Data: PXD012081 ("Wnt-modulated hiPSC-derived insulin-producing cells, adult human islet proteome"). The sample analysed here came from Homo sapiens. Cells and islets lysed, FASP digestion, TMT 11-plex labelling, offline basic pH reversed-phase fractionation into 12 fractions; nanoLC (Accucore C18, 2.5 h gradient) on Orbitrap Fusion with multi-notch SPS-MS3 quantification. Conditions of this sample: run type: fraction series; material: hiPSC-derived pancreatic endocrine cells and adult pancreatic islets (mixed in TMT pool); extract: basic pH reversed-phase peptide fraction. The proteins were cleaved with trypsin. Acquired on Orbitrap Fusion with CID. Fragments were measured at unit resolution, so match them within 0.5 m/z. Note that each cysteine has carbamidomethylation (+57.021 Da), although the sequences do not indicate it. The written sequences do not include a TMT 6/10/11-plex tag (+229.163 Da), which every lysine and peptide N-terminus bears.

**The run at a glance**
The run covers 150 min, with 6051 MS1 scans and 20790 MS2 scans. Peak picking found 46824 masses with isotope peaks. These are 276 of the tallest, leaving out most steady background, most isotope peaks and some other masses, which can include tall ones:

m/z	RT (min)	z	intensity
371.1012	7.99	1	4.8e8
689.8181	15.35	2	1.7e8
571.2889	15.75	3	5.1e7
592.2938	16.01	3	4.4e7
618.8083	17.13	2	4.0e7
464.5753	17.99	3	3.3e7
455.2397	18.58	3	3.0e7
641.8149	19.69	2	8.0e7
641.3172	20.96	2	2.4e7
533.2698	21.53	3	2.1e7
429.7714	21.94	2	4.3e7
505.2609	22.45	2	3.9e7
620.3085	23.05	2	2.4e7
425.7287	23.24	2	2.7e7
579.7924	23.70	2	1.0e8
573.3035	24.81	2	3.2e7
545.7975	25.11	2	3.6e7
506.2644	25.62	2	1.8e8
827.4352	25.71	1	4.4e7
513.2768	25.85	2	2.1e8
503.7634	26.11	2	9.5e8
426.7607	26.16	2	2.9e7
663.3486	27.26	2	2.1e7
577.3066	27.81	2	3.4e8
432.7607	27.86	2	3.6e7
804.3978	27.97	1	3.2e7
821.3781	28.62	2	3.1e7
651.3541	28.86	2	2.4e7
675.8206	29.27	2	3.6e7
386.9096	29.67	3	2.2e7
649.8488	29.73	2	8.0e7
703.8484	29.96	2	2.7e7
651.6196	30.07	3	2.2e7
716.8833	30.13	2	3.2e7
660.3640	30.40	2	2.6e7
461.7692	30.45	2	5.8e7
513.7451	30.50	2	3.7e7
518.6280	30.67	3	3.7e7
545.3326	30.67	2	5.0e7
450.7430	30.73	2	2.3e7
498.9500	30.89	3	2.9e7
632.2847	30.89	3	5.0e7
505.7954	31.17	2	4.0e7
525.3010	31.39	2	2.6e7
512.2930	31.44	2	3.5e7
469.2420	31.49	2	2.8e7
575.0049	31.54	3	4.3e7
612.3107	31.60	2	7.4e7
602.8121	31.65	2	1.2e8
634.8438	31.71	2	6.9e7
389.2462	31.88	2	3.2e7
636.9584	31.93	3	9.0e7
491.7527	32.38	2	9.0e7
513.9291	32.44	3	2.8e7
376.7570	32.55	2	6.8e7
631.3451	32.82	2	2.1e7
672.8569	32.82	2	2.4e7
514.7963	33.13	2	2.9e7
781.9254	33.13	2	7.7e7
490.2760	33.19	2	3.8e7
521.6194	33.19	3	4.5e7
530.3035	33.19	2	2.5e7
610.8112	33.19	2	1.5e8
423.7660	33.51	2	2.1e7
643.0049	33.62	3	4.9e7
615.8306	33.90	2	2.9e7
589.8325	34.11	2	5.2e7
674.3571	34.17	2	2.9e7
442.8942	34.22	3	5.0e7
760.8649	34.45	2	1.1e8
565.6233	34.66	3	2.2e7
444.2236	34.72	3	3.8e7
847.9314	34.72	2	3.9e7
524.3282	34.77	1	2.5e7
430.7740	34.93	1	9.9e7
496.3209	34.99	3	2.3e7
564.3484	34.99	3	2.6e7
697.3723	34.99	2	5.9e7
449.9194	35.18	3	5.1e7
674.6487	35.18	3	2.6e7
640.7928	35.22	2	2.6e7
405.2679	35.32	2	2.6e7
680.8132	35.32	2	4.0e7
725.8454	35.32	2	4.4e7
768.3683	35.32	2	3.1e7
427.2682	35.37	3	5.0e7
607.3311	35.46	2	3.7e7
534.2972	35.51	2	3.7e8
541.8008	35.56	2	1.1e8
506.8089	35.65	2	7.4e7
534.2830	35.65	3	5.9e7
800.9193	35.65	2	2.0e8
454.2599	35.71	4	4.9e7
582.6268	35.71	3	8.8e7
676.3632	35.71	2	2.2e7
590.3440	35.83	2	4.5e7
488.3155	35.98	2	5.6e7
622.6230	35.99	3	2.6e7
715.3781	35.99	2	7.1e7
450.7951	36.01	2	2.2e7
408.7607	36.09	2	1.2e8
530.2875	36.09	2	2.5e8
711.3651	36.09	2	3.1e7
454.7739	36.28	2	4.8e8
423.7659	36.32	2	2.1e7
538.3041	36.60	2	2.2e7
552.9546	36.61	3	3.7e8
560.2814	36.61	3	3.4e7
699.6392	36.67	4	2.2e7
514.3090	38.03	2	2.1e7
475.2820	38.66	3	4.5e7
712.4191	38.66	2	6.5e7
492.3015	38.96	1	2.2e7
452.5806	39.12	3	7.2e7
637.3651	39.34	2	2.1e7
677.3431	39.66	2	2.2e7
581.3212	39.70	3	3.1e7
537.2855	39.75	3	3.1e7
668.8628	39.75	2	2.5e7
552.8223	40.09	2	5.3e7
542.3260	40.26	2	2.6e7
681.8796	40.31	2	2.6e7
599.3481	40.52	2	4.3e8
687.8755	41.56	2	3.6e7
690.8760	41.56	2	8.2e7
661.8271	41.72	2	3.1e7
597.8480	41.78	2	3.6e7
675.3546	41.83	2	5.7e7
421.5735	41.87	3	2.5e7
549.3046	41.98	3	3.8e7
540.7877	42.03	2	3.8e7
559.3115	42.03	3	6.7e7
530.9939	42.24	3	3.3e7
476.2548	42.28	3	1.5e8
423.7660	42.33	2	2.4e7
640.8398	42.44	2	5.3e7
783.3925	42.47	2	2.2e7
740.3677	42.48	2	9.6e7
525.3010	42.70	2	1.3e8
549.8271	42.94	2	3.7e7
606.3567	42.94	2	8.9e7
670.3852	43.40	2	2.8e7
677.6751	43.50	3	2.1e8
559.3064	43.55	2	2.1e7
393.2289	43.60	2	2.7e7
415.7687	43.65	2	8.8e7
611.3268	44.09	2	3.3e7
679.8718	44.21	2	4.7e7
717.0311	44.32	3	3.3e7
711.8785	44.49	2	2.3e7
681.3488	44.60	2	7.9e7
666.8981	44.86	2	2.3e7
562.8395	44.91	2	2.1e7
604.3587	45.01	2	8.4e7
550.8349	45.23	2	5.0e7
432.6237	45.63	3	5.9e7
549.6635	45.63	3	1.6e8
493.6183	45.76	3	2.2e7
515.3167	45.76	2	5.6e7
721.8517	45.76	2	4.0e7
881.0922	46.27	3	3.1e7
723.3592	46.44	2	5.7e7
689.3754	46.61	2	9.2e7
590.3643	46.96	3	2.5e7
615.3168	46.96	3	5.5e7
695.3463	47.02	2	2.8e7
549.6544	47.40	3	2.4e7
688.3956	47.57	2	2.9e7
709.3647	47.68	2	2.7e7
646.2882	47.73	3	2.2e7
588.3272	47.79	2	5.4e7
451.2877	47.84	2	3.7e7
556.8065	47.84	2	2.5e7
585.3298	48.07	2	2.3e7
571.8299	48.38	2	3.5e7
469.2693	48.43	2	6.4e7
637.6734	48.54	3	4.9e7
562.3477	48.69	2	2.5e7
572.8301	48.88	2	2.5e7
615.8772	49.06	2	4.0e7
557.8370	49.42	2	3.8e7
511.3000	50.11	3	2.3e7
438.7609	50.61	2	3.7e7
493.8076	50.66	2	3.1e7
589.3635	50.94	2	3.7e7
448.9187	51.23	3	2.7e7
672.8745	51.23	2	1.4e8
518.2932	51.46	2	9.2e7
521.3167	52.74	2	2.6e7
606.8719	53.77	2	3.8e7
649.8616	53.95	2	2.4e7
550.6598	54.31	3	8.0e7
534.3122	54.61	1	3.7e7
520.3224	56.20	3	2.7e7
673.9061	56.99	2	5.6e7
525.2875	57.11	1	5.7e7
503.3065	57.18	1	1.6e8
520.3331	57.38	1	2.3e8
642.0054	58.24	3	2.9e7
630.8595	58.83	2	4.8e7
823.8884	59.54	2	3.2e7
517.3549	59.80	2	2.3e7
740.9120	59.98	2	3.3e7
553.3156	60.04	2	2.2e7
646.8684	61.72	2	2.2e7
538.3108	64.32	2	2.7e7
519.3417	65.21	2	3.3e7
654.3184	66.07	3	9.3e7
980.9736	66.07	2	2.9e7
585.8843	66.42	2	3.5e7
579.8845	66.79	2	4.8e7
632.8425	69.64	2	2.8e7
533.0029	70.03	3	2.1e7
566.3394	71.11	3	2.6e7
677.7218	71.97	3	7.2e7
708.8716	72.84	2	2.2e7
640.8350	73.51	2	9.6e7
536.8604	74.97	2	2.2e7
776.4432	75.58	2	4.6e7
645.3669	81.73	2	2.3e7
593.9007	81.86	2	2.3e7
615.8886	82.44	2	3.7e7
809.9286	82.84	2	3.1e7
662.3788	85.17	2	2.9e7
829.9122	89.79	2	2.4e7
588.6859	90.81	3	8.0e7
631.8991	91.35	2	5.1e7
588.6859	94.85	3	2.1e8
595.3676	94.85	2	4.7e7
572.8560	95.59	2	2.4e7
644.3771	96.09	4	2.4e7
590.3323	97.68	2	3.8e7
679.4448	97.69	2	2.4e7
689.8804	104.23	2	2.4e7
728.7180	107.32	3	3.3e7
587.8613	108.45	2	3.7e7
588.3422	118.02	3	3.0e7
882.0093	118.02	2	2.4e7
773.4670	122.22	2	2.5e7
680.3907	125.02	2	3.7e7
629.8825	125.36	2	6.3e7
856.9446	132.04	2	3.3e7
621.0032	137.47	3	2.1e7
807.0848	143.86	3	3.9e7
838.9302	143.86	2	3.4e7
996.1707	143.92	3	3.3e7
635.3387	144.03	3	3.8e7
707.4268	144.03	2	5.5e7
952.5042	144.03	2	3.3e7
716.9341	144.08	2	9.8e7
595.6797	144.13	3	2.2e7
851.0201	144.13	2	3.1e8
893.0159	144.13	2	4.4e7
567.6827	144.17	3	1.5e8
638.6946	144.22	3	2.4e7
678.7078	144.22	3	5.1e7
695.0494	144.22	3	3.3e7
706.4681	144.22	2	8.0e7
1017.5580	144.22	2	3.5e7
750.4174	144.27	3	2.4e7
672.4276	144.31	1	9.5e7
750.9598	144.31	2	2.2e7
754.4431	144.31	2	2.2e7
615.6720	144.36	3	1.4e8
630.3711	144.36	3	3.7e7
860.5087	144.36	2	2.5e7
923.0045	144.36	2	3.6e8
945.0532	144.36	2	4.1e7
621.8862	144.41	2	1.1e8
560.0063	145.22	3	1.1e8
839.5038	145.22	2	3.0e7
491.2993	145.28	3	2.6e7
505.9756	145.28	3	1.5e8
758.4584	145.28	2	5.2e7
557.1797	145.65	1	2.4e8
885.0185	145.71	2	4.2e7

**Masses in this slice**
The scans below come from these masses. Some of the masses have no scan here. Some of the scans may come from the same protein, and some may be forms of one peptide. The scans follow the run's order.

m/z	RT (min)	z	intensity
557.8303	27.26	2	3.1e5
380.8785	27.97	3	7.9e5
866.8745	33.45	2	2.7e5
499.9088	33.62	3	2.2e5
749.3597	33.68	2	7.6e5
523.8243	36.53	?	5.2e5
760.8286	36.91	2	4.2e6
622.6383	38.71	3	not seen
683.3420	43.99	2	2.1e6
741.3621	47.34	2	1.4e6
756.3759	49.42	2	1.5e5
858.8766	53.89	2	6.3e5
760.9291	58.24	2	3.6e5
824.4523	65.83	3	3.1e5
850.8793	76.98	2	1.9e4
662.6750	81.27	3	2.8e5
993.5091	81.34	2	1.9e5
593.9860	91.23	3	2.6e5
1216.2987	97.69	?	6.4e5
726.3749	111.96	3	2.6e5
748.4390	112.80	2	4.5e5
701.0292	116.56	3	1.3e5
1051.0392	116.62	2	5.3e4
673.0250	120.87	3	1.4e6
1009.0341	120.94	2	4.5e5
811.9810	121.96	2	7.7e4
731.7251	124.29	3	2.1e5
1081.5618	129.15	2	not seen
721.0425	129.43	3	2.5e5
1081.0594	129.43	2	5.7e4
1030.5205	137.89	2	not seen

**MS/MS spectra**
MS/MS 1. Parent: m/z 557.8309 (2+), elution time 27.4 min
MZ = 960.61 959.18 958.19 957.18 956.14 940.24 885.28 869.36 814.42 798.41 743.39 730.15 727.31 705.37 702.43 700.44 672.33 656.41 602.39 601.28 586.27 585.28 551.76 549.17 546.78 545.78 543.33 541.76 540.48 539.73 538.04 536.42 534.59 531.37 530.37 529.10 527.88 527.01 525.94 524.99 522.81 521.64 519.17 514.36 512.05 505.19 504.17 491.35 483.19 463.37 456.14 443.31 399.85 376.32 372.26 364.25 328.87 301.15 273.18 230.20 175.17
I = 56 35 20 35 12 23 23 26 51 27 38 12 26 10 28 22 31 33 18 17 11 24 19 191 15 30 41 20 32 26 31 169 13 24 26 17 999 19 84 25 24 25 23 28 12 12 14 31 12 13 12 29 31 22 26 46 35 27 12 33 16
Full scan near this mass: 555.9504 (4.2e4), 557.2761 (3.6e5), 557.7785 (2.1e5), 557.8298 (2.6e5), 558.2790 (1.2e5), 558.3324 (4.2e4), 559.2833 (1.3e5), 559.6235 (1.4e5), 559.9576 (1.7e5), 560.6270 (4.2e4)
Fragment assignments:
| m/z | ion |
|---|---|
| 230.20 | y5^2+ |
| 530.37 | y6 |
| 672.33 | y8 |
| 743.39 | y9 |
| 814.42 | y10 |
| 301.15 | b1 |
| 372.26 | b2 |
| 443.31 | b3 |
| 514.36 | b4 |
| 585.28 | b5 |
| 656.41 | b6 |
| 727.31 | b7 |
| 798.41 | b8 |
| 869.36 | b9 |
| 586.27 | b5 isotope |
Possible peptides: {"AAAAAAAAAAR": "high"}
Source protein: Epiplakin (EPPK1, P58107) (or a close relative)

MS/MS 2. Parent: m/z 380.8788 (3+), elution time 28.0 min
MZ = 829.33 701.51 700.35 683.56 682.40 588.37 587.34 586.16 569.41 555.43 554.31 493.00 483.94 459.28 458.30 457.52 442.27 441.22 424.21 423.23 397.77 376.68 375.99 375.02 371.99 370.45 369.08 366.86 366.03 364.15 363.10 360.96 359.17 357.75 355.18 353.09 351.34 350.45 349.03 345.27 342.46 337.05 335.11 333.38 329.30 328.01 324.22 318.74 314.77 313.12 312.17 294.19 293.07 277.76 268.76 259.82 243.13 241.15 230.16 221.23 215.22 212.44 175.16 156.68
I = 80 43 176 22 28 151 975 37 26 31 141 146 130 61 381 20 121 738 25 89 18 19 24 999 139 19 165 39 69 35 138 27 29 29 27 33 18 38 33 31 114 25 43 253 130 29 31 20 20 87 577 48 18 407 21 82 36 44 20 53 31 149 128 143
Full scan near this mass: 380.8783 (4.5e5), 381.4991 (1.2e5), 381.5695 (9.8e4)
Fragment assignments:
| m/z | ion |
|---|---|
| 175.16 | y1 |
| 312.17 | y2 |
| 156.68 | y2^2+ |
| 441.22 | y3 |
| 554.31 | y4 |
| 277.76 | y4^2+ |
| 342.46 | y5^2+ |
| 329.30 | b1 |
| 458.30 | b2 |
| 587.34 | b3 |
| 700.35 | b4 |
| 483.94 | b6^2+ |
| 423.23 | y3-H2O |
| 333.38 | y5-H2O^2+ |
| 569.41 | b3-H2O |
| 682.40 | b4-H2O |
| 375.02 | precursor-H2O^3+ |
| 442.27 | y3 isotope |
| 459.28 | b2 isotope |
| 555.43 | y4 isotope |
| 588.37 | b3 isotope |
| 701.51 | b4 isotope |
Possible peptides: {"VEELEHR": "high"}
Source protein: Golgin subfamily A member 2 (GOLGA2, Q08379)

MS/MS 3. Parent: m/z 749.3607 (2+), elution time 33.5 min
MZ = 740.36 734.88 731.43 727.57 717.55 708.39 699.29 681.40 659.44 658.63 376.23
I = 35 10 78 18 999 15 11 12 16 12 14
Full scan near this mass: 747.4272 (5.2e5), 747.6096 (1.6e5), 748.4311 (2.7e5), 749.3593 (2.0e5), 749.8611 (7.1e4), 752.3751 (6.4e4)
Fragment assignments:
| m/z | ion |
|---|---|
| 740.36 | precursor-H2O^2+ |
Possible peptides: {"DSGM(ox)YYCK": "fairly high"}
Source protein: Semaphorin-3D (SEMA3D, O95025)

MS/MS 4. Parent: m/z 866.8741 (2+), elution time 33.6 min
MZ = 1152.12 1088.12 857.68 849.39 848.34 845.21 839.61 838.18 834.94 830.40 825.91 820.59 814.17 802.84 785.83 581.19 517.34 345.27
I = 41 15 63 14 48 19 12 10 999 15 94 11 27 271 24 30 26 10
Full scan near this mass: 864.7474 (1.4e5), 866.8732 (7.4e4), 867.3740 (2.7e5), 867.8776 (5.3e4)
Fragment assignments:
| m/z | ion |
|---|---|
| 581.19 | y4 |
| 517.34 | a3 |
| 857.68 | precursor-H2O^2+ |
Possible peptides: {"DLSM(ox)SEEDQM(ox)MR": "very low", "DLSM(ox)SEEDQMM(ox)R": "very low"}
Localization is not certain.
Source protein: E3 ubiquitin-protein ligase HUWE1 (HUWE1, Q7Z6Z7), if the peptide is right

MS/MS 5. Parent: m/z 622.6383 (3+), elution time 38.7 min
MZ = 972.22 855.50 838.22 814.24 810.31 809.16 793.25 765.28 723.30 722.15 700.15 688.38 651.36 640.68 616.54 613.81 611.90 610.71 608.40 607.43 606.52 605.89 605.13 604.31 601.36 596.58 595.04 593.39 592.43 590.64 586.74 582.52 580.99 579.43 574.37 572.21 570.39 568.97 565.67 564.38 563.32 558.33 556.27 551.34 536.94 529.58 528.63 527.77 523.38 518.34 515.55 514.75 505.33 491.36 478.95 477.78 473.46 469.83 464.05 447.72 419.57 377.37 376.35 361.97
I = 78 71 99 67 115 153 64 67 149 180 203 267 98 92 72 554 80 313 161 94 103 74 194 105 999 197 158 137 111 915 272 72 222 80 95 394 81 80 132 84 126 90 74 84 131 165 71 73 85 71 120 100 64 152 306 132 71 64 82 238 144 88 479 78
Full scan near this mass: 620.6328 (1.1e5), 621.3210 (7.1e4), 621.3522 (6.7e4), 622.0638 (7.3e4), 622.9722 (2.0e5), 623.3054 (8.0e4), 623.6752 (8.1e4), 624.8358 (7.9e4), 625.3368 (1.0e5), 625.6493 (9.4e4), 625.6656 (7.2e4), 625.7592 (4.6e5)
Fragment assignments: none made
Possible peptides: no reliable match

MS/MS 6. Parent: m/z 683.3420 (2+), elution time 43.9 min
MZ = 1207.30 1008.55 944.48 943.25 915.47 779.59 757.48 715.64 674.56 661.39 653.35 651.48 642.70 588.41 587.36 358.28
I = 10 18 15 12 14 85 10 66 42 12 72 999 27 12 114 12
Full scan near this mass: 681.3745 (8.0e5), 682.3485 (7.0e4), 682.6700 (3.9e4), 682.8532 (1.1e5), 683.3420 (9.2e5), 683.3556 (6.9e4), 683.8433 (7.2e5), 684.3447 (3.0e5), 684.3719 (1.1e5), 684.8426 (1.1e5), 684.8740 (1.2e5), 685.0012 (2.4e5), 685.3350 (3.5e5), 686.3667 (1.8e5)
Fragment assignments:
| m/z | ion |
|---|---|
| 779.59 | y6 |
| 1008.55 | y9 |
| 358.28 | b1 |
| 587.36 | b4 |
| 757.48 | b6 |
| 674.56 | precursor-H2O^2+ |
| 588.41 | b4 isotope |
Possible peptides: {"QGGDLGWM(ox)TR": "fairly high"}
Source protein: Peptidyl-prolyl cis-trans isomerase NIMA-interacting 4 (PIN4, Q9Y237)

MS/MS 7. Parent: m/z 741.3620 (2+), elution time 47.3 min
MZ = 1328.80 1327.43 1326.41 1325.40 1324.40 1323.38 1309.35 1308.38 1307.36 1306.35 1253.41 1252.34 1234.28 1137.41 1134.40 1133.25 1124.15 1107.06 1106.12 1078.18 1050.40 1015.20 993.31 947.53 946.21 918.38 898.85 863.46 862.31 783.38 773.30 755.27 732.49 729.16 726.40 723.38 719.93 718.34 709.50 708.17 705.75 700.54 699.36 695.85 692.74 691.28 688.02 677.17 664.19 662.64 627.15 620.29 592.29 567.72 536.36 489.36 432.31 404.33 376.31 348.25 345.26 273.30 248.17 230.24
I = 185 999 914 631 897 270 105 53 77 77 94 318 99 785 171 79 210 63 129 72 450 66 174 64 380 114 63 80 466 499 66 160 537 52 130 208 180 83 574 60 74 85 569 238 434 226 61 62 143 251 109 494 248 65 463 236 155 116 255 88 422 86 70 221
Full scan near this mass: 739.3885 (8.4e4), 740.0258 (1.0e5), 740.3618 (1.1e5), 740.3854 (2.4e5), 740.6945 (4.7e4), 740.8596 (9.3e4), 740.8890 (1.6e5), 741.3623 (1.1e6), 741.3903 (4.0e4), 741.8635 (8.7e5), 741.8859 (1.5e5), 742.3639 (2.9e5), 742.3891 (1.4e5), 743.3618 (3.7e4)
Fragment assignments:
| m/z | ion |
|---|---|
| 376.31 | y1 |
| 536.36 | y2 |
| 699.36 | y3 |
| 862.31 | y4 |
| 993.31 | y5 |
| 1050.40 | y6 |
| 1137.41 | y7 |
| 345.26 | b1 |
| 432.31 | b2 |
| 489.36 | b3 |
| 620.29 | b4 |
| 783.38 | b5 |
| 946.21 | b6 |
| 404.33 | a2 |
| 592.29 | a4 |
| 918.38 | a6 |
| 732.49 | precursor-H2O^2+ |
| 700.54 | y3 isotope |
| 863.46 | y4 isotope |
Possible peptides: {"DSGMYYCK": "high"}
Source protein: Semaphorin-3D (SEMA3D, O95025)

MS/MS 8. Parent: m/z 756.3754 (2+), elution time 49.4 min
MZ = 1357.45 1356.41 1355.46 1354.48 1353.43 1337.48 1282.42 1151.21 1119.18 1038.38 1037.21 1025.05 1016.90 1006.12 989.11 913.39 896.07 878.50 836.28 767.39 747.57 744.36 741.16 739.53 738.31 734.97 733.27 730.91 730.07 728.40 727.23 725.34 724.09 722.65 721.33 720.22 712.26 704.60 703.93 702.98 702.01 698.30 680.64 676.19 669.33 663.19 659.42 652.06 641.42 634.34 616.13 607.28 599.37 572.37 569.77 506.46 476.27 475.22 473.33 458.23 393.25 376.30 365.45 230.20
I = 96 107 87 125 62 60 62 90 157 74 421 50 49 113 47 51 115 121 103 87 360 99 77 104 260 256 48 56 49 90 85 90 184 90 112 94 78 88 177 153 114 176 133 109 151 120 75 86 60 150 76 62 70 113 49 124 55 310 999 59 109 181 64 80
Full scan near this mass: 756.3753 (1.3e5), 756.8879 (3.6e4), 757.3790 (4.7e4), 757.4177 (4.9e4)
Fragment assignments:
| m/z | ion |
|---|---|
| 475.22 | y3 |
| 676.19 | y5 |
| 878.50 | y7 |
| 393.25 | b1 |
| 506.46 | b2 |
| 634.34 | b3 |
| 721.33 | b4 |
| 836.28 | b5 |
| 1037.21 | b7 |
| 1337.48 | b9 |
| 458.23 | y3-NH3 |
| 659.42 | y5-NH3 |
| 616.13 | b3-H2O |
| 747.57 | precursor-H2O^2+ |
| 476.27 | y3 isotope |
| 1038.38 | b7 isotope |
Possible peptides: {"YLQSN(deam)SNNWR": "medium", "YLQSNSN(deam)NWR": "very low"}
Localization is not certain.
Source protein: E3 ubiquitin-protein ligase HUWE1 (HUWE1, Q7Z6Z7)

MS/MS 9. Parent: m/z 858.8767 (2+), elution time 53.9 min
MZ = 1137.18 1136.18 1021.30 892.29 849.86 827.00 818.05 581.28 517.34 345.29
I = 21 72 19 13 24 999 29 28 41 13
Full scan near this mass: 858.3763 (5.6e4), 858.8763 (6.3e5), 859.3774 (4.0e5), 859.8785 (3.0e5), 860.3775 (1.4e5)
Fragment assignments:
| m/z | ion |
|---|---|
| 581.28 | y4 |
| 892.29 | b6 |
| 1021.30 | b7 |
| 1136.18 | b8 |
| 517.34 | a3 |
| 849.86 | precursor-H2O^2+ |
| 1137.18 | b8 isotope |
Possible peptides: {"DLSMSEEDQMM(ox)R": "low", "DLSMSEEDQM(ox)MR": "low"}
Localization is not certain.
Source protein: E3 ubiquitin-protein ligase HUWE1 (HUWE1, Q7Z6Z7)

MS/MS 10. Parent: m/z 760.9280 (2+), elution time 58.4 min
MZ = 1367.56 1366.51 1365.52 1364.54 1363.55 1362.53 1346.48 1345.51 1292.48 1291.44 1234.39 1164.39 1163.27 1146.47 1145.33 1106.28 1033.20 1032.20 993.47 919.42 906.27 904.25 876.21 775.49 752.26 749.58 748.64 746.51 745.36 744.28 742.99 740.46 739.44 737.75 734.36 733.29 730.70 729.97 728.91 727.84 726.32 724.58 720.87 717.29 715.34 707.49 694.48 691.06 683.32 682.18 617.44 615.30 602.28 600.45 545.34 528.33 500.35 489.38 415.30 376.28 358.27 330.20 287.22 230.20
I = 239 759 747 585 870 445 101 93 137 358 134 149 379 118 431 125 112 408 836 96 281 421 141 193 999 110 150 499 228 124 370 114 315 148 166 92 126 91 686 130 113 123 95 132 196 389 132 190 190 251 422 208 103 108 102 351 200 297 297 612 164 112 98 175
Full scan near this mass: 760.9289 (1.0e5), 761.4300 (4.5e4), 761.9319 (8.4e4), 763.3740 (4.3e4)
Fragment assignments:
| m/z | ion |
|---|---|
| 376.28 | y1 |
| 489.38 | y2 |
| 617.44 | y3 |
| 746.51 | y4 |
| 906.27 | y5 |
| 993.47 | y6 |
| 1163.27 | y8 |
| 1234.39 | y9 |
| 287.22 | b1 |
| 415.30 | b3 |
| 528.33 | b4 |
| 615.30 | b5 |
| 775.49 | b6 |
| 904.25 | b7 |
| 1145.33 | b9 |
| 600.45 | y3-NH3 |
| 330.20 | a2 |
| 500.35 | a4 |
| 358.27 | b2 or y1-H2O |
| 752.26 | precursor-H2O^2+ |
| 1146.47 | b9 isotope |
| 1164.39 | y8 isotope |
Possible peptides: {"GAGLSCEQLK": "high"}
Source protein: tRNA (cytosine(72)-C(5))-methyltransferase NSUN6 (NSUN6, Q8TEA1)

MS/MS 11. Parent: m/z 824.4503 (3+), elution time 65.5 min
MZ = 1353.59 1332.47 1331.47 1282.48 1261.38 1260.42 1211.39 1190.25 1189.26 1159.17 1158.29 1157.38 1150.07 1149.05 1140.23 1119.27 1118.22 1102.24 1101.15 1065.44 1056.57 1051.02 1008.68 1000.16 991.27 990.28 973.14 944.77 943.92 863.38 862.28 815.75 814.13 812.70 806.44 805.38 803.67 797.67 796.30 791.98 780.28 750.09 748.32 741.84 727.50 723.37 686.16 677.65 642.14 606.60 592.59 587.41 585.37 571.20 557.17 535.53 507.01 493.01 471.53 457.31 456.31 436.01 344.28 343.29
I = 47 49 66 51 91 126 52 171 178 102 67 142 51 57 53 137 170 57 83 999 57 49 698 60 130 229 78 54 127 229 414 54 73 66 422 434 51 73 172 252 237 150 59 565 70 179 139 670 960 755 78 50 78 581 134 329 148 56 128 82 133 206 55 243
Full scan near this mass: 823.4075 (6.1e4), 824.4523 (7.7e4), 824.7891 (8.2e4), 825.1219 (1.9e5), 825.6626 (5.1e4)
Fragment assignments:
| m/z | ion |
|---|---|
| 343.29 | y3 |
| 456.31 | y4 |
| 585.37 | y5 |
| 748.32 | y6 |
| 862.28 | y8 |
| 990.28 | y9 |
| 1118.22 | y10 |
| 1189.26 | y11 |
| 1260.42 | y12 |
| 1331.47 | y13 |
| 587.41 | b1 |
| 436.01 | b4^2+ |
| 471.53 | b5^2+ |
| 507.01 | b6^2+ |
| 535.53 | b7^2+ |
| 571.20 | b8^2+ |
| 1211.39 | b9 |
| 606.60 | b9^2+ |
| 1282.48 | b10 |
| 642.14 | b10^2+ |
| 1353.59 | b11 |
| 677.65 | b11^2+ |
| 741.84 | b12^2+ |
| 943.92 | b16^2+ |
| 1008.68 | b17^2+ |
| 1065.44 | b18^2+ |
| 1149.05 | b20^2+ |
| 723.37 | b3-H2O |
| 796.30 | b13-H2O^2+ |
| 805.38 | y7 or b13^2+ |
| 863.38 | y8 isotope |
| 991.27 | y9 isotope |
| 1119.27 | y10 isotope |
| 1261.38 | y12 isotope |
| 1332.47 | y13 isotope |
Possible peptides: {"KGPEAAGAAAAQQGGYEIPAR": "high"}
Source protein: Kinesin light chain 3 (KLC3, Q6P597)

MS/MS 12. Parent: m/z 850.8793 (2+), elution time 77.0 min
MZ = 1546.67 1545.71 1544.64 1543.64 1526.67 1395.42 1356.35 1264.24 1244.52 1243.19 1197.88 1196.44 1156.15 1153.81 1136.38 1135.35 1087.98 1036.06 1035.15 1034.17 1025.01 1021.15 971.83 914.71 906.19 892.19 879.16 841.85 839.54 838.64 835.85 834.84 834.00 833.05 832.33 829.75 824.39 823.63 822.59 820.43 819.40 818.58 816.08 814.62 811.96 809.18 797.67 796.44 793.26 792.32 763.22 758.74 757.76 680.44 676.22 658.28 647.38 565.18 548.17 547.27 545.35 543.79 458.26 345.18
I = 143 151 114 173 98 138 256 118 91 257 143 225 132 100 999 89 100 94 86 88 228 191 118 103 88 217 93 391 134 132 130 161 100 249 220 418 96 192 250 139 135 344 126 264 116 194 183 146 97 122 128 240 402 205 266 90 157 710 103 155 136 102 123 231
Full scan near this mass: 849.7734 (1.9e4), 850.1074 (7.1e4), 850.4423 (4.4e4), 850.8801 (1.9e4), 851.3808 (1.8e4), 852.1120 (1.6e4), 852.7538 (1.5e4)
Fragment assignments:
| m/z | ion |
|---|---|
| 565.18 | y4 |
| 809.18 | y6 |
| 1156.15 | y9 |
| 1243.19 | y10 |
| 1356.35 | y11 |
| 345.18 | b1 |
| 458.26 | b2 |
| 545.35 | b3 |
| 676.22 | b4 |
| 763.22 | b5 |
| 892.19 | b6 |
| 1021.15 | b7 |
| 1136.38 | b8 |
| 1264.24 | b9 |
| 1395.42 | b10 |
| 1526.67 | b11 |
| 658.28 | b4-H2O |
| 841.85 | precursor-H2O^2+ |
Possible peptides: {"DLSMSEEDQMMR": "high"}
Source protein: E3 ubiquitin-protein ligase HUWE1 (HUWE1, Q7Z6Z7)

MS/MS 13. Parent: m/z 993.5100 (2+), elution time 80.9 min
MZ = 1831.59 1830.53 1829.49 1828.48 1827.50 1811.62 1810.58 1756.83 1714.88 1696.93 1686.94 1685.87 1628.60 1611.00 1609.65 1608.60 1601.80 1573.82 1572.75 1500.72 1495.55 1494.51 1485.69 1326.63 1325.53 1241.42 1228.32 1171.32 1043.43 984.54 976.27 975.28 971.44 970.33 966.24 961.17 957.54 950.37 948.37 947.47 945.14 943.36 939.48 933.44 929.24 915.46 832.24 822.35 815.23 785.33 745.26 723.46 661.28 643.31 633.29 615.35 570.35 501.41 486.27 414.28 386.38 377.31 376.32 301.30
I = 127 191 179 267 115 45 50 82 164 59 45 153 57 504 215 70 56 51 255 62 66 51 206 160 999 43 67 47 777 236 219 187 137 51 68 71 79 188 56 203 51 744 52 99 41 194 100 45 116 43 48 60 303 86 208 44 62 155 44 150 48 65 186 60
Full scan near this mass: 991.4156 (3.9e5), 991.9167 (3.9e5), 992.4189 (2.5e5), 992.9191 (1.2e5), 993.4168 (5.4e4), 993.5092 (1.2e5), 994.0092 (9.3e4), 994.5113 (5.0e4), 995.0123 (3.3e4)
Fragment assignments:
| m/z | ion |
|---|---|
| 486.27 | y4 |
| 745.26 | y6 |
| 1043.43 | y9 |
| 1325.53 | y12 |
| 1485.69 | y13 |
| 1572.75 | y14 |
| 1685.87 | y15 |
| 301.30 | b1 |
| 414.28 | b2 |
| 501.41 | b3 |
| 661.28 | b4 |
| 815.23 | b6 |
| 943.36 | b7 |
| 1241.42 | b10 |
| 1500.72 | b12 |
| 1601.80 | b13 |
| 1714.88 | b14 |
| 643.31 | b4-H2O |
| 1696.93 | b14-H2O |
| 386.38 | a2 |
| 633.29 | a4 |
| 915.46 | a7 |
| 984.54 | precursor-H2O^2+ |
| 1326.63 | y12 isotope |
Possible peptides: {"ALSCPGQPSNCVTIPR": "high"}
Source protein: Mothers against decapentaplegic homolog 1 (SMAD1, Q15797)

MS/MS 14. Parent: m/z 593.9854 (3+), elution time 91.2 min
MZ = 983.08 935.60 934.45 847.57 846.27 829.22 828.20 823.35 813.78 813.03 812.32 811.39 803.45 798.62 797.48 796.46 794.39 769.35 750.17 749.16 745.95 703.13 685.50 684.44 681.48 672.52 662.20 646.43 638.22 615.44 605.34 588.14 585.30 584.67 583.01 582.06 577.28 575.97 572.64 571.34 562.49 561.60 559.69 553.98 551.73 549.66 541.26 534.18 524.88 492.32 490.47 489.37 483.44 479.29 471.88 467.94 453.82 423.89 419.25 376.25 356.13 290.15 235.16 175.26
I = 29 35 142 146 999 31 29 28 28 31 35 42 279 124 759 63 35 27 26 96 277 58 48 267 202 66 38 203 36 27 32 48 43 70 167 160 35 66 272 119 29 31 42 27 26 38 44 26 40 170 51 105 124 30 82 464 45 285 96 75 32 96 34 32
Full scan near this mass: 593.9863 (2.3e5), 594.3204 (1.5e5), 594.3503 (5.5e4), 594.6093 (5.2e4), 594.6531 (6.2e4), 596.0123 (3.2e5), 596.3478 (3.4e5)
Fragment assignments:
| m/z | ion |
|---|---|
| 290.15 | y2 |
| 419.25 | y3 |
| 534.18 | y4 |
| 662.20 | y5 |
| 749.16 | y6 |
| 846.27 | y7 |
| 423.89 | y7^2+ |
| 492.32 | y8^2+ |
| 605.34 | y10^2+ |
| 571.34 | b3 |
| 684.44 | b4 |
| 797.48 | b5 |
| 934.45 | b6 |
| 467.94 | b6^2+ |
| 681.48 | b10^2+ |
| 745.95 | b11^2+ |
| 803.45 | b12^2+ |
| 685.50 | b4 isotope |
| 750.17 | y6 isotope |
| 798.62 | b5 isotope |
| 935.60 | b6 isotope |
Possible peptides: {"LVELIHPSQDEDR": "high"}
Source protein: Serine/threonine-protein phosphatase 6 regulatory subunit 2 (PPP6R2, O75170)

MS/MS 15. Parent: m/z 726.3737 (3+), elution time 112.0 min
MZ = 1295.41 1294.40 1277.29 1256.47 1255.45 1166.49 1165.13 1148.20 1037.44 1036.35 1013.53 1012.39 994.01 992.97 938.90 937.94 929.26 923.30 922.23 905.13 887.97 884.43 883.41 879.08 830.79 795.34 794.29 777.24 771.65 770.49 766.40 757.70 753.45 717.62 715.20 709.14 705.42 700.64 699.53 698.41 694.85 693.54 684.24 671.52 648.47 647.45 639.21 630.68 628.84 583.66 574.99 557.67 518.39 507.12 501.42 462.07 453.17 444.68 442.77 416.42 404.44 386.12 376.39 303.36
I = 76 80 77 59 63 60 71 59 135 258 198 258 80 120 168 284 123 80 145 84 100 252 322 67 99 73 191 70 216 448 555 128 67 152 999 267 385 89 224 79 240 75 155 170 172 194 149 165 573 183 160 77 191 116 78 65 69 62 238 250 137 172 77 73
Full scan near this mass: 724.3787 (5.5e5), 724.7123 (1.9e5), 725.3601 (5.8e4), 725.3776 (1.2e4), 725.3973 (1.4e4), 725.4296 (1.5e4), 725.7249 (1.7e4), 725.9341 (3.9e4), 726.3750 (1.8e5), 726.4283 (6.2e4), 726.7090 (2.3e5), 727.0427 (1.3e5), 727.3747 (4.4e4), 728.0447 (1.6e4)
Fragment assignments:
| m/z | ion |
|---|---|
| 303.36 | y2 |
| 404.44 | y3 |
| 518.39 | y4 |
| 647.45 | y5 |
| 794.29 | y6 |
| 922.23 | y7 |
| 583.66 | y9^2+ |
| 1294.40 | y10 |
| 671.52 | b4 |
| 770.49 | b5 |
| 883.41 | b6 |
| 628.84 | b9^2+ |
| 766.40 | b11^2+ |
| 830.79 | b12^2+ |
| 937.94 | b14^2+ |
| 777.24 | y6-NH3 |
| 753.45 | b5-NH3 |
| 992.97 | b15-H2O^2+ |
| 416.42 | a2 |
| 386.12 | y3-H2O or b5^2+ |
| 771.65 | b5 isotope |
| 795.34 | y6 isotope |
| 923.30 | y7 isotope |
| 1295.41 | y10 isotope |
Possible peptides: {"LTLNVIENEQM(ox)ENTQR": "high"}
Source protein: Semaphorin-3D (SEMA3D, O95025)

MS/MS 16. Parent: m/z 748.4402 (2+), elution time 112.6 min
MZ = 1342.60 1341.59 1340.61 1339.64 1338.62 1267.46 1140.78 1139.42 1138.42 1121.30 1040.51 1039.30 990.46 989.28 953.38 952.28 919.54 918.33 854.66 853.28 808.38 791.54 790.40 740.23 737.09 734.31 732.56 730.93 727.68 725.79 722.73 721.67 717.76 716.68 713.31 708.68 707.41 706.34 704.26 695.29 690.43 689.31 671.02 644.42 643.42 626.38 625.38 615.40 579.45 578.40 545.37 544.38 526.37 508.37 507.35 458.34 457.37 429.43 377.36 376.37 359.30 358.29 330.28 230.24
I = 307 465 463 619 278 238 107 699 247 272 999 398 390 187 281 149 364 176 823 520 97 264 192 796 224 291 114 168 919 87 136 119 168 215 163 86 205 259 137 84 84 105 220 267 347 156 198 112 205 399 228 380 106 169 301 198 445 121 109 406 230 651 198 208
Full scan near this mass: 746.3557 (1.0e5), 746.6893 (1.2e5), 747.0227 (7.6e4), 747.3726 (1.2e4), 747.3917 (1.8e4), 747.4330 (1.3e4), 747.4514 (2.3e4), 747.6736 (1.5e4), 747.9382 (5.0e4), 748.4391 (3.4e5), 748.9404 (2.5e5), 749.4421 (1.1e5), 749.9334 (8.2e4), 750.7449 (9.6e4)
Fragment assignments:
| m/z | ion |
|---|---|
| 376.37 | y1 |
| 507.35 | y2 |
| 578.40 | y3 |
| 706.34 | y4 |
| 358.29 | b1 |
| 457.37 | b2 |
| 544.38 | b3 |
| 643.42 | b4 |
| 790.40 | b5 |
| 526.37 | b3-H2O |
| 625.38 | b4-H2O |
| 330.28 | a1 |
| 429.43 | a2 |
| 615.40 | a4 |
| 377.36 | y1 isotope |
Possible peptides: {"QVSVFQAMK": "high"}
Source protein: Epiplakin (EPPK1, P58107)

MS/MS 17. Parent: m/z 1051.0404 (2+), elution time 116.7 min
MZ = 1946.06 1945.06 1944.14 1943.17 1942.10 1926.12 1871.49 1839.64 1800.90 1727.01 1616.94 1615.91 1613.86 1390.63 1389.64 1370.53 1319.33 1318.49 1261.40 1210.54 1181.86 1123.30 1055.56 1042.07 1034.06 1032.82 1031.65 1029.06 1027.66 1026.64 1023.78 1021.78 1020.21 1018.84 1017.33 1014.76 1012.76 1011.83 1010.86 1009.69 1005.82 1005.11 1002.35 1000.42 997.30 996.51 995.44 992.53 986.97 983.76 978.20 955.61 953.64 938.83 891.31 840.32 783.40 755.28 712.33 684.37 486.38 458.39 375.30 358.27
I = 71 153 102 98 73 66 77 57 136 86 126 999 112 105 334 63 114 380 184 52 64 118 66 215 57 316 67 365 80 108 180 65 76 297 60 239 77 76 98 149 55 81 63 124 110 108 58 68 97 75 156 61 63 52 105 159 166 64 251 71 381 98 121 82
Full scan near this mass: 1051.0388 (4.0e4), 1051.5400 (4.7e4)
Fragment assignments:
| m/z | ion |
|---|---|
| 375.30 | y3 |
| 891.31 | y8 |
| 978.20 | y9 |
| 1261.40 | y11 |
| 1318.49 | y12 |
| 1389.64 | y13 |
| 1615.91 | y15 |
| 1800.90 | y17 |
| 358.27 | b2 |
| 486.38 | b3 |
| 712.33 | b5 |
| 783.40 | b6 |
| 840.32 | b7 |
| 1123.30 | b9 |
| 1210.54 | b10 |
| 1370.53 | b11 |
| 1613.86 | b14 |
| 1839.64 | b16 |
| 458.39 | a3 |
| 684.37 | a5 |
| 755.28 | a6 |
| 1042.07 | precursor-H2O^2+ |
| 1319.33 | y12 isotope |
| 1390.63 | y13 isotope |
| 1616.94 | y15 isotope |
Possible peptides: {"AGQPEAGPWSCSGVILSR": "high"}
Source protein: Peroxisomal leader peptide-processing protease (TYSND1, Q2T9J0)

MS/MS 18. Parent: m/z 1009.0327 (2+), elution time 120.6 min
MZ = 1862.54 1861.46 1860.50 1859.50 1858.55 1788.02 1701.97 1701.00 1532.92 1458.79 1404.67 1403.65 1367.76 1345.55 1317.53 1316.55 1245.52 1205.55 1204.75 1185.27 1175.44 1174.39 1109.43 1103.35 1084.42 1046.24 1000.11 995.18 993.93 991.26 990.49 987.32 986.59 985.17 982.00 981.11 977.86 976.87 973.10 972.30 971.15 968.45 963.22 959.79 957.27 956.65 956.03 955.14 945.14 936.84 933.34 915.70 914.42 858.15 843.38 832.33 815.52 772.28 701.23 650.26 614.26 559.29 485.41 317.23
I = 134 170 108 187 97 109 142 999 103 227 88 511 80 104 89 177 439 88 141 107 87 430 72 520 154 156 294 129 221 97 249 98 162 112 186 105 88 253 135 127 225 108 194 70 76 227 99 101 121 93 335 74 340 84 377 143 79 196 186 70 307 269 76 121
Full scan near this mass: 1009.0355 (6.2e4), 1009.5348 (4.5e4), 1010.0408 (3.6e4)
Fragment assignments:
| m/z | ion |
|---|---|
| 559.29 | y5 |
| 832.33 | y7 |
| 933.34 | y8 |
| 1046.24 | y9 |
| 1103.35 | y10 |
| 1174.39 | y11 |
| 1245.52 | y12 |
| 1316.55 | y13 |
| 1403.65 | y14 |
| 1701.00 | y17 |
| 317.23 | b1 |
| 485.41 | b3 |
| 614.26 | b4 |
| 701.23 | b5 |
| 772.28 | b6 |
| 843.38 | b7 |
| 914.42 | b8 |
| 971.15 | b9 |
| 1084.42 | b10 |
| 1185.27 | b11 |
| 1345.55 | b12 |
| 1458.79 | b13 |
| 1000.11 | precursor-H2O^2+ |
| 972.30 | b9 isotope |
| 1175.44 | y11 isotope |
| 1317.53 | y13 isotope |
| 1404.67 | y14 isotope |
| 1701.97 | y17 isotope |
Possible peptides: {"SPAESAAAGLTCLPSVTR": "high"}
Source protein: Vesicle transport protein SFT2C (SFT2D3, Q587I9)

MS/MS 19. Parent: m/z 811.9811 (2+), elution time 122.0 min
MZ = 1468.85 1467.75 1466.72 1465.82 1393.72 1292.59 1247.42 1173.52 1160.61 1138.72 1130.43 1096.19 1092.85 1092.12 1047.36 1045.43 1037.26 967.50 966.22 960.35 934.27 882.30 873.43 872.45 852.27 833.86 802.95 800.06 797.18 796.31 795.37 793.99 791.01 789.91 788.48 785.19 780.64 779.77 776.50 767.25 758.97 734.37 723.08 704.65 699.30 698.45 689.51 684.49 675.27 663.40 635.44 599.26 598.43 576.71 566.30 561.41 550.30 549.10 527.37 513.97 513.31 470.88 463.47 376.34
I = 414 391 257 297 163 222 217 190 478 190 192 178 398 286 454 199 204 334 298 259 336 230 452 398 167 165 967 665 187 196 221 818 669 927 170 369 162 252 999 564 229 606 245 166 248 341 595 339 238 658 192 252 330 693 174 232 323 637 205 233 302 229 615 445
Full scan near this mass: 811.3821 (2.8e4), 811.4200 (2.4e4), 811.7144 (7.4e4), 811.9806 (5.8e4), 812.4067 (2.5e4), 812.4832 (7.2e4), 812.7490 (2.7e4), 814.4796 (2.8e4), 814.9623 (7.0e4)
Fragment assignments:
| m/z | ion |
|---|---|
| 376.34 | y1 |
| 463.47 | y2 |
| 689.51 | y4 |
| 1292.59 | y11 |
| 663.40 | b5 |
| 1160.61 | b10 |
| 635.44 | a5 |
| 802.95 | precursor-H2O^2+ |
Possible peptides: {"TGSGMGTLLISK": "medium", "TGSGMGTLLLSK": "very low"}
The I/L forms fit the peaks equally well.
Source protein: Tubulin beta-3 chain (TUBB3, Q13509) (or a close relative)

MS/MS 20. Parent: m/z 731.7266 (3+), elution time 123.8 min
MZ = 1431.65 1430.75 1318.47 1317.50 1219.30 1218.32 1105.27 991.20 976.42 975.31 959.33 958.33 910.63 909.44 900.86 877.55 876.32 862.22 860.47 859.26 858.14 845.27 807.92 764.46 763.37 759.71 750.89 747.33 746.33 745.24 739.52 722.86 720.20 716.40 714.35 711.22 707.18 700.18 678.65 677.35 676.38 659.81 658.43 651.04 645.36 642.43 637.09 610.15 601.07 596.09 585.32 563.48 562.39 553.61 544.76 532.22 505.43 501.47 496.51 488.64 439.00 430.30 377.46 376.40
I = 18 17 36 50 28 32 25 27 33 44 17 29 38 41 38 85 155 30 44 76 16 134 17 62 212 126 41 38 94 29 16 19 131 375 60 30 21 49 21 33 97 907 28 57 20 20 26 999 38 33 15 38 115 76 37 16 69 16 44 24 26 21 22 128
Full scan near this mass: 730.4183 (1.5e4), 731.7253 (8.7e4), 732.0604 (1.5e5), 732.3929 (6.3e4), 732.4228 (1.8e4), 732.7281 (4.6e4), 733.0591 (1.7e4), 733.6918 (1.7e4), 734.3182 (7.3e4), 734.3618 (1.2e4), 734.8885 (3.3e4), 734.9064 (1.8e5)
Fragment assignments:
| m/z | ion |
|---|---|
| 376.40 | y1 |
| 505.43 | y2 |
| 562.39 | y3 |
| 676.38 | y4 |
| 763.37 | y5 |
| 876.32 | y6 |
| 610.15 | b9^2+ |
| 1317.50 | b10 |
| 659.81 | b10^2+ |
| 1430.75 | b11 |
| 759.71 | b12^2+ |
| 909.44 | b15^2+ |
| 746.33 | y5-NH3 |
| 845.27 | b14^2+ or b6-NH3 |
| 377.46 | y1 isotope |
| 563.48 | y3 isotope |
| 677.35 | y4 isotope |
| 747.33 | y5-NH3 isotope |
| 764.46 | y5 isotope |
| 1318.47 | b10 isotope |
| 1431.65 | b11 isotope |
Possible peptides: {"SGTNCLENLVISNGEK": "high"}
Source protein: Brefeldin A-inhibited guanine nucleotide-exchange protein 2 (ARFGEF2, Q9Y6D5)

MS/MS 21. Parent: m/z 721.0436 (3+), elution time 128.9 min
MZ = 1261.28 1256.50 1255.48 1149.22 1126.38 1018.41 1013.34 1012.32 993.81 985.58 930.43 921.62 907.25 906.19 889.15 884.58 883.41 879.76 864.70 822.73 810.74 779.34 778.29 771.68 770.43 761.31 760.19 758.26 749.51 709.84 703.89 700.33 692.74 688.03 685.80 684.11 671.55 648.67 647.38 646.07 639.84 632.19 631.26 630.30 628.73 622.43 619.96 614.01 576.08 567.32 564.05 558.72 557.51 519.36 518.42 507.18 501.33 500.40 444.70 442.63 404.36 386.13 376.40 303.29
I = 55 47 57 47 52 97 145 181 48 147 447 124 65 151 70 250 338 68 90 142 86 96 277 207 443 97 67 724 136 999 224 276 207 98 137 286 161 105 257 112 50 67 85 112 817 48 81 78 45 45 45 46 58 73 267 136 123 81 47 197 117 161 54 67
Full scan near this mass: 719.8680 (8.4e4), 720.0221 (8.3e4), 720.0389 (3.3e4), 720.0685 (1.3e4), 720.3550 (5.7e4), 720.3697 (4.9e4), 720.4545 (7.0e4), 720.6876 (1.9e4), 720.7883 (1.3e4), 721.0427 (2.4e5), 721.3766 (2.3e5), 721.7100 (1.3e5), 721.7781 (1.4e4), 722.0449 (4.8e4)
Relative to scan 15, this peptide measures about 15.99 Da lighter. The peaks in common include that scan's b4, b5, b6, b9^2+, y2, y3 and y5. Shifted by that mass, divided by the ion's charge: scan 15's b11^2+ to 758.26, b12^2+ to 822.73, b14^2+ to 930.43, y6 to 778.29, y7 to 906.19.
Fragment assignments:
| m/z | ion |
|---|---|
| 303.29 | y2 |
| 404.36 | y3 |
| 647.38 | y5 |
| 778.29 | y6 |
| 906.19 | y7 |
| 639.84 | y10^2+ |
| 557.51 | b3 |
| 671.55 | b4 |
| 770.43 | b5 |
| 883.41 | b6 |
| 564.05 | b8^2+ |
| 1255.48 | b9 |
| 628.73 | b9^2+ |
| 692.74 | b10^2+ |
| 758.26 | b11^2+ |
| 822.73 | b12^2+ |
| 930.43 | b14^2+ |
| 386.13 | y3-H2O |
| 630.30 | y5-NH3 |
| 760.19 | y6-H2O |
| 761.31 | y6-NH3 |
| 1018.41 | y8-NH3 |
| 518.42 | y8^2+ or y4 |
| 779.34 | y6 isotope |
| 907.25 | y7 isotope |
| 1256.50 | b9 isotope |
Possible peptides: {"LTLNVIENEQMENTQR": "high"}
Source protein: Semaphorin-3D (SEMA3D, O95025)

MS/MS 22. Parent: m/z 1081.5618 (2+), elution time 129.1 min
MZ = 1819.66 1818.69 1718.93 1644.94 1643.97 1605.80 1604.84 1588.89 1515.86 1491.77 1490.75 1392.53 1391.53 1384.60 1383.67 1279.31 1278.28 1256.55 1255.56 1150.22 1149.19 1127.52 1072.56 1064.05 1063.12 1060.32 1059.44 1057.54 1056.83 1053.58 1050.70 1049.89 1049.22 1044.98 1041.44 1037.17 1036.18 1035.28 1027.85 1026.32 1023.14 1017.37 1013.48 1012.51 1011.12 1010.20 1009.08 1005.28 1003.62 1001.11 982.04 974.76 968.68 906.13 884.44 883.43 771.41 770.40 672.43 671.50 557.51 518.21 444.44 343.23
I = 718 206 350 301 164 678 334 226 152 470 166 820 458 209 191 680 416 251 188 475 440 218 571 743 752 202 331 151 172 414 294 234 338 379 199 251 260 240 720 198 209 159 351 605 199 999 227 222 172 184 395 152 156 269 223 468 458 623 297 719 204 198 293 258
Fragment assignments:
| m/z | ion |
|---|---|
| 518.21 | y4 |
| 906.13 | y7 |
| 1035.28 | y8 |
| 1149.19 | y9 |
| 1278.28 | y10 |
| 1391.53 | y11 |
| 1490.75 | y12 |
| 1604.84 | y13 |
| 1818.69 | y15 |
| 343.23 | b1 |
| 444.44 | b2 |
| 557.51 | b3 |
| 671.50 | b4 |
| 770.40 | b5 |
| 883.43 | b6 |
| 1012.51 | b7 |
| 1255.56 | b9 |
| 1383.67 | b10 |
| 1643.97 | b12 |
| 1017.37 | y8-H2O |
| 672.43 | b4 isotope |
| 884.44 | b6 isotope |
| 1013.48 | b7 isotope |
Possible peptides: {"LTLNVIENEQMENTQR via the M+1 peak": "medium", "LTLNVIEN(deam)EQMENTQR": "very low"}
The 1 Da shift has two readings: isotope or deamidation.
Source protein: Semaphorin-3D (SEMA3D, O95025)

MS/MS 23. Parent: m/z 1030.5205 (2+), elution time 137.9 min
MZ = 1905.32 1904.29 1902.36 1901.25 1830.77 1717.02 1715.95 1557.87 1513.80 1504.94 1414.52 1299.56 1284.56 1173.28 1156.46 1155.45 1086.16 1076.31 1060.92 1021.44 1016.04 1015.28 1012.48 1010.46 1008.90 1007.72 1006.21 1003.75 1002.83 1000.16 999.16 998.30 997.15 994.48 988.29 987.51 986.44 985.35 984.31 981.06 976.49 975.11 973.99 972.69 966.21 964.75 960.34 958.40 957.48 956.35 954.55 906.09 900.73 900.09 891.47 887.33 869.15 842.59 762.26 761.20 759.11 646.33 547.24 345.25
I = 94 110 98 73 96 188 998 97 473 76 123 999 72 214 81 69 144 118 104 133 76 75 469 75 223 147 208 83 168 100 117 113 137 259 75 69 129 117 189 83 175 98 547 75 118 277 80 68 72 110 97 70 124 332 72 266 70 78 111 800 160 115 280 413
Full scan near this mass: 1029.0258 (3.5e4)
Fragment assignments:
| m/z | ion |
|---|---|
| 761.20 | y7 |
| 1173.28 | y11 |
| 1414.52 | y13 |
| 1513.80 | y14 |
| 1715.95 | y16 |
| 345.25 | b1 |
| 547.24 | b3 |
| 646.33 | b4 |
| 759.11 | b5 |
| 887.33 | b6 |
| 1299.56 | b10 |
| 1155.45 | y11-H2O |
| 1284.56 | y12-NH3 |
| 869.15 | b6-H2O |
| 956.35 | b7-H2O |
| 891.47 | b15-H2O^2+ |
| 1156.46 | y11-NH3 or a9 |
| 1021.44 | precursor-H2O^2+ |
| 762.26 | y7 isotope |
| 1717.02 | y16 isotope |
Possible peptides: {"N(deam)SDVLQSPLDSAARDEL": "high"}
Source protein: Procollagen galactosyltransferase 1 (COLGALT1, Q8NBJ5)

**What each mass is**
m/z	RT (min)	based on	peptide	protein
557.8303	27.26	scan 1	AAAAAAAAAAR	EPPK1 (or a close relative)
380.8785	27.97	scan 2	VEELEHR	GOLGA2
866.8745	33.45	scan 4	DLSM(ox)SEEDQM(ox)MR (only a guess)	HUWE1, if the peptide is right
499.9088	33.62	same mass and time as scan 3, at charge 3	DSGM(ox)YYCK	SEMA3D
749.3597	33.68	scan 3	DSGM(ox)YYCK	SEMA3D
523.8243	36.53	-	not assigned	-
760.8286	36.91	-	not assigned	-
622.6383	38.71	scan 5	not assigned	-
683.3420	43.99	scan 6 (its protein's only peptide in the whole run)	QGGDLGWM(ox)TR	PIN4 (rests on one peptide)
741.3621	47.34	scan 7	DSGMYYCK	SEMA3D
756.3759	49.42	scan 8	YLQSN(deam)SNNWR (site uncertain)	HUWE1
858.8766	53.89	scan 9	DLSMSEEDQMM(ox)R (site uncertain)	HUWE1
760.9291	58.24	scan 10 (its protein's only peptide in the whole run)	GAGLSCEQLK	NSUN6 (rests on one peptide)
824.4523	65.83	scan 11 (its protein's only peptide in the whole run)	KGPEAAGAAAAQQGGYEIPAR	KLC3 (rests on one peptide)
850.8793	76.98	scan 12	DLSMSEEDQMMR	HUWE1
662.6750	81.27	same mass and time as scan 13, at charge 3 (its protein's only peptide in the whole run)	ALSCPGQPSNCVTIPR	SMAD1 (rests on one peptide)
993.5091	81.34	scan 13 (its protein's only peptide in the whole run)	ALSCPGQPSNCVTIPR	SMAD1 (rests on one peptide)
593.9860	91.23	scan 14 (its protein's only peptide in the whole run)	LVELIHPSQDEDR	PPP6R2 (rests on one peptide)
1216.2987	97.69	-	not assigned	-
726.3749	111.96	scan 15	LTLNVIENEQM(ox)ENTQR	SEMA3D
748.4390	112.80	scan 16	QVSVFQAMK	EPPK1
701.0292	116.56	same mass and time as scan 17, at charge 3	AGQPEAGPWSCSGVILSR	TYSND1
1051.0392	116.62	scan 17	AGQPEAGPWSCSGVILSR	TYSND1
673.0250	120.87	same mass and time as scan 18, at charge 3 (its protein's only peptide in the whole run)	SPAESAAAGLTCLPSVTR	SFT2D3 (rests on one peptide)
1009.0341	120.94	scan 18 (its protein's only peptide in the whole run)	SPAESAAAGLTCLPSVTR	SFT2D3 (rests on one peptide)
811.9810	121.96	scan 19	TGSGMGTLLISK (I or L uncertain)	TUBB3 (or a close relative)
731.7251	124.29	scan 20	SGTNCLENLVISNGEK	ARFGEF2
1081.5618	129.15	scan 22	LTLNVIENEQMENTQR via the M+1 peak (uncertain)	SEMA3D
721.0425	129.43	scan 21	LTLNVIENEQMENTQR	SEMA3D
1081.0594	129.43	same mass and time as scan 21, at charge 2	LTLNVIENEQMENTQR	SEMA3D
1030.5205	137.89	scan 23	N(deam)SDVLQSPLDSAARDEL	COLGALT1

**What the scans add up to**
- Scans 1 and 16: 2 peptides of Epiplakin (EPPK1, P58107). These scans cover residues 1019-1027 and 2624-2634 of its 5088 residues. 1 of the peptides could also come from a close relative.
- Scans 3, 7, 15, 21 and 22: 2 peptides of Semaphorin-3D (SEMA3D, O95025). These scans cover residues 659-666 and 679-694 of its 777 residues.
- Scans 8, 9 and 12: 2 peptides of E3 ubiquitin-protein ligase HUWE1 (HUWE1, Q7Z6Z7). These scans cover residues 1366-1377 and 1609-1618 of its 4374 residues. Scan 4 may belong here too.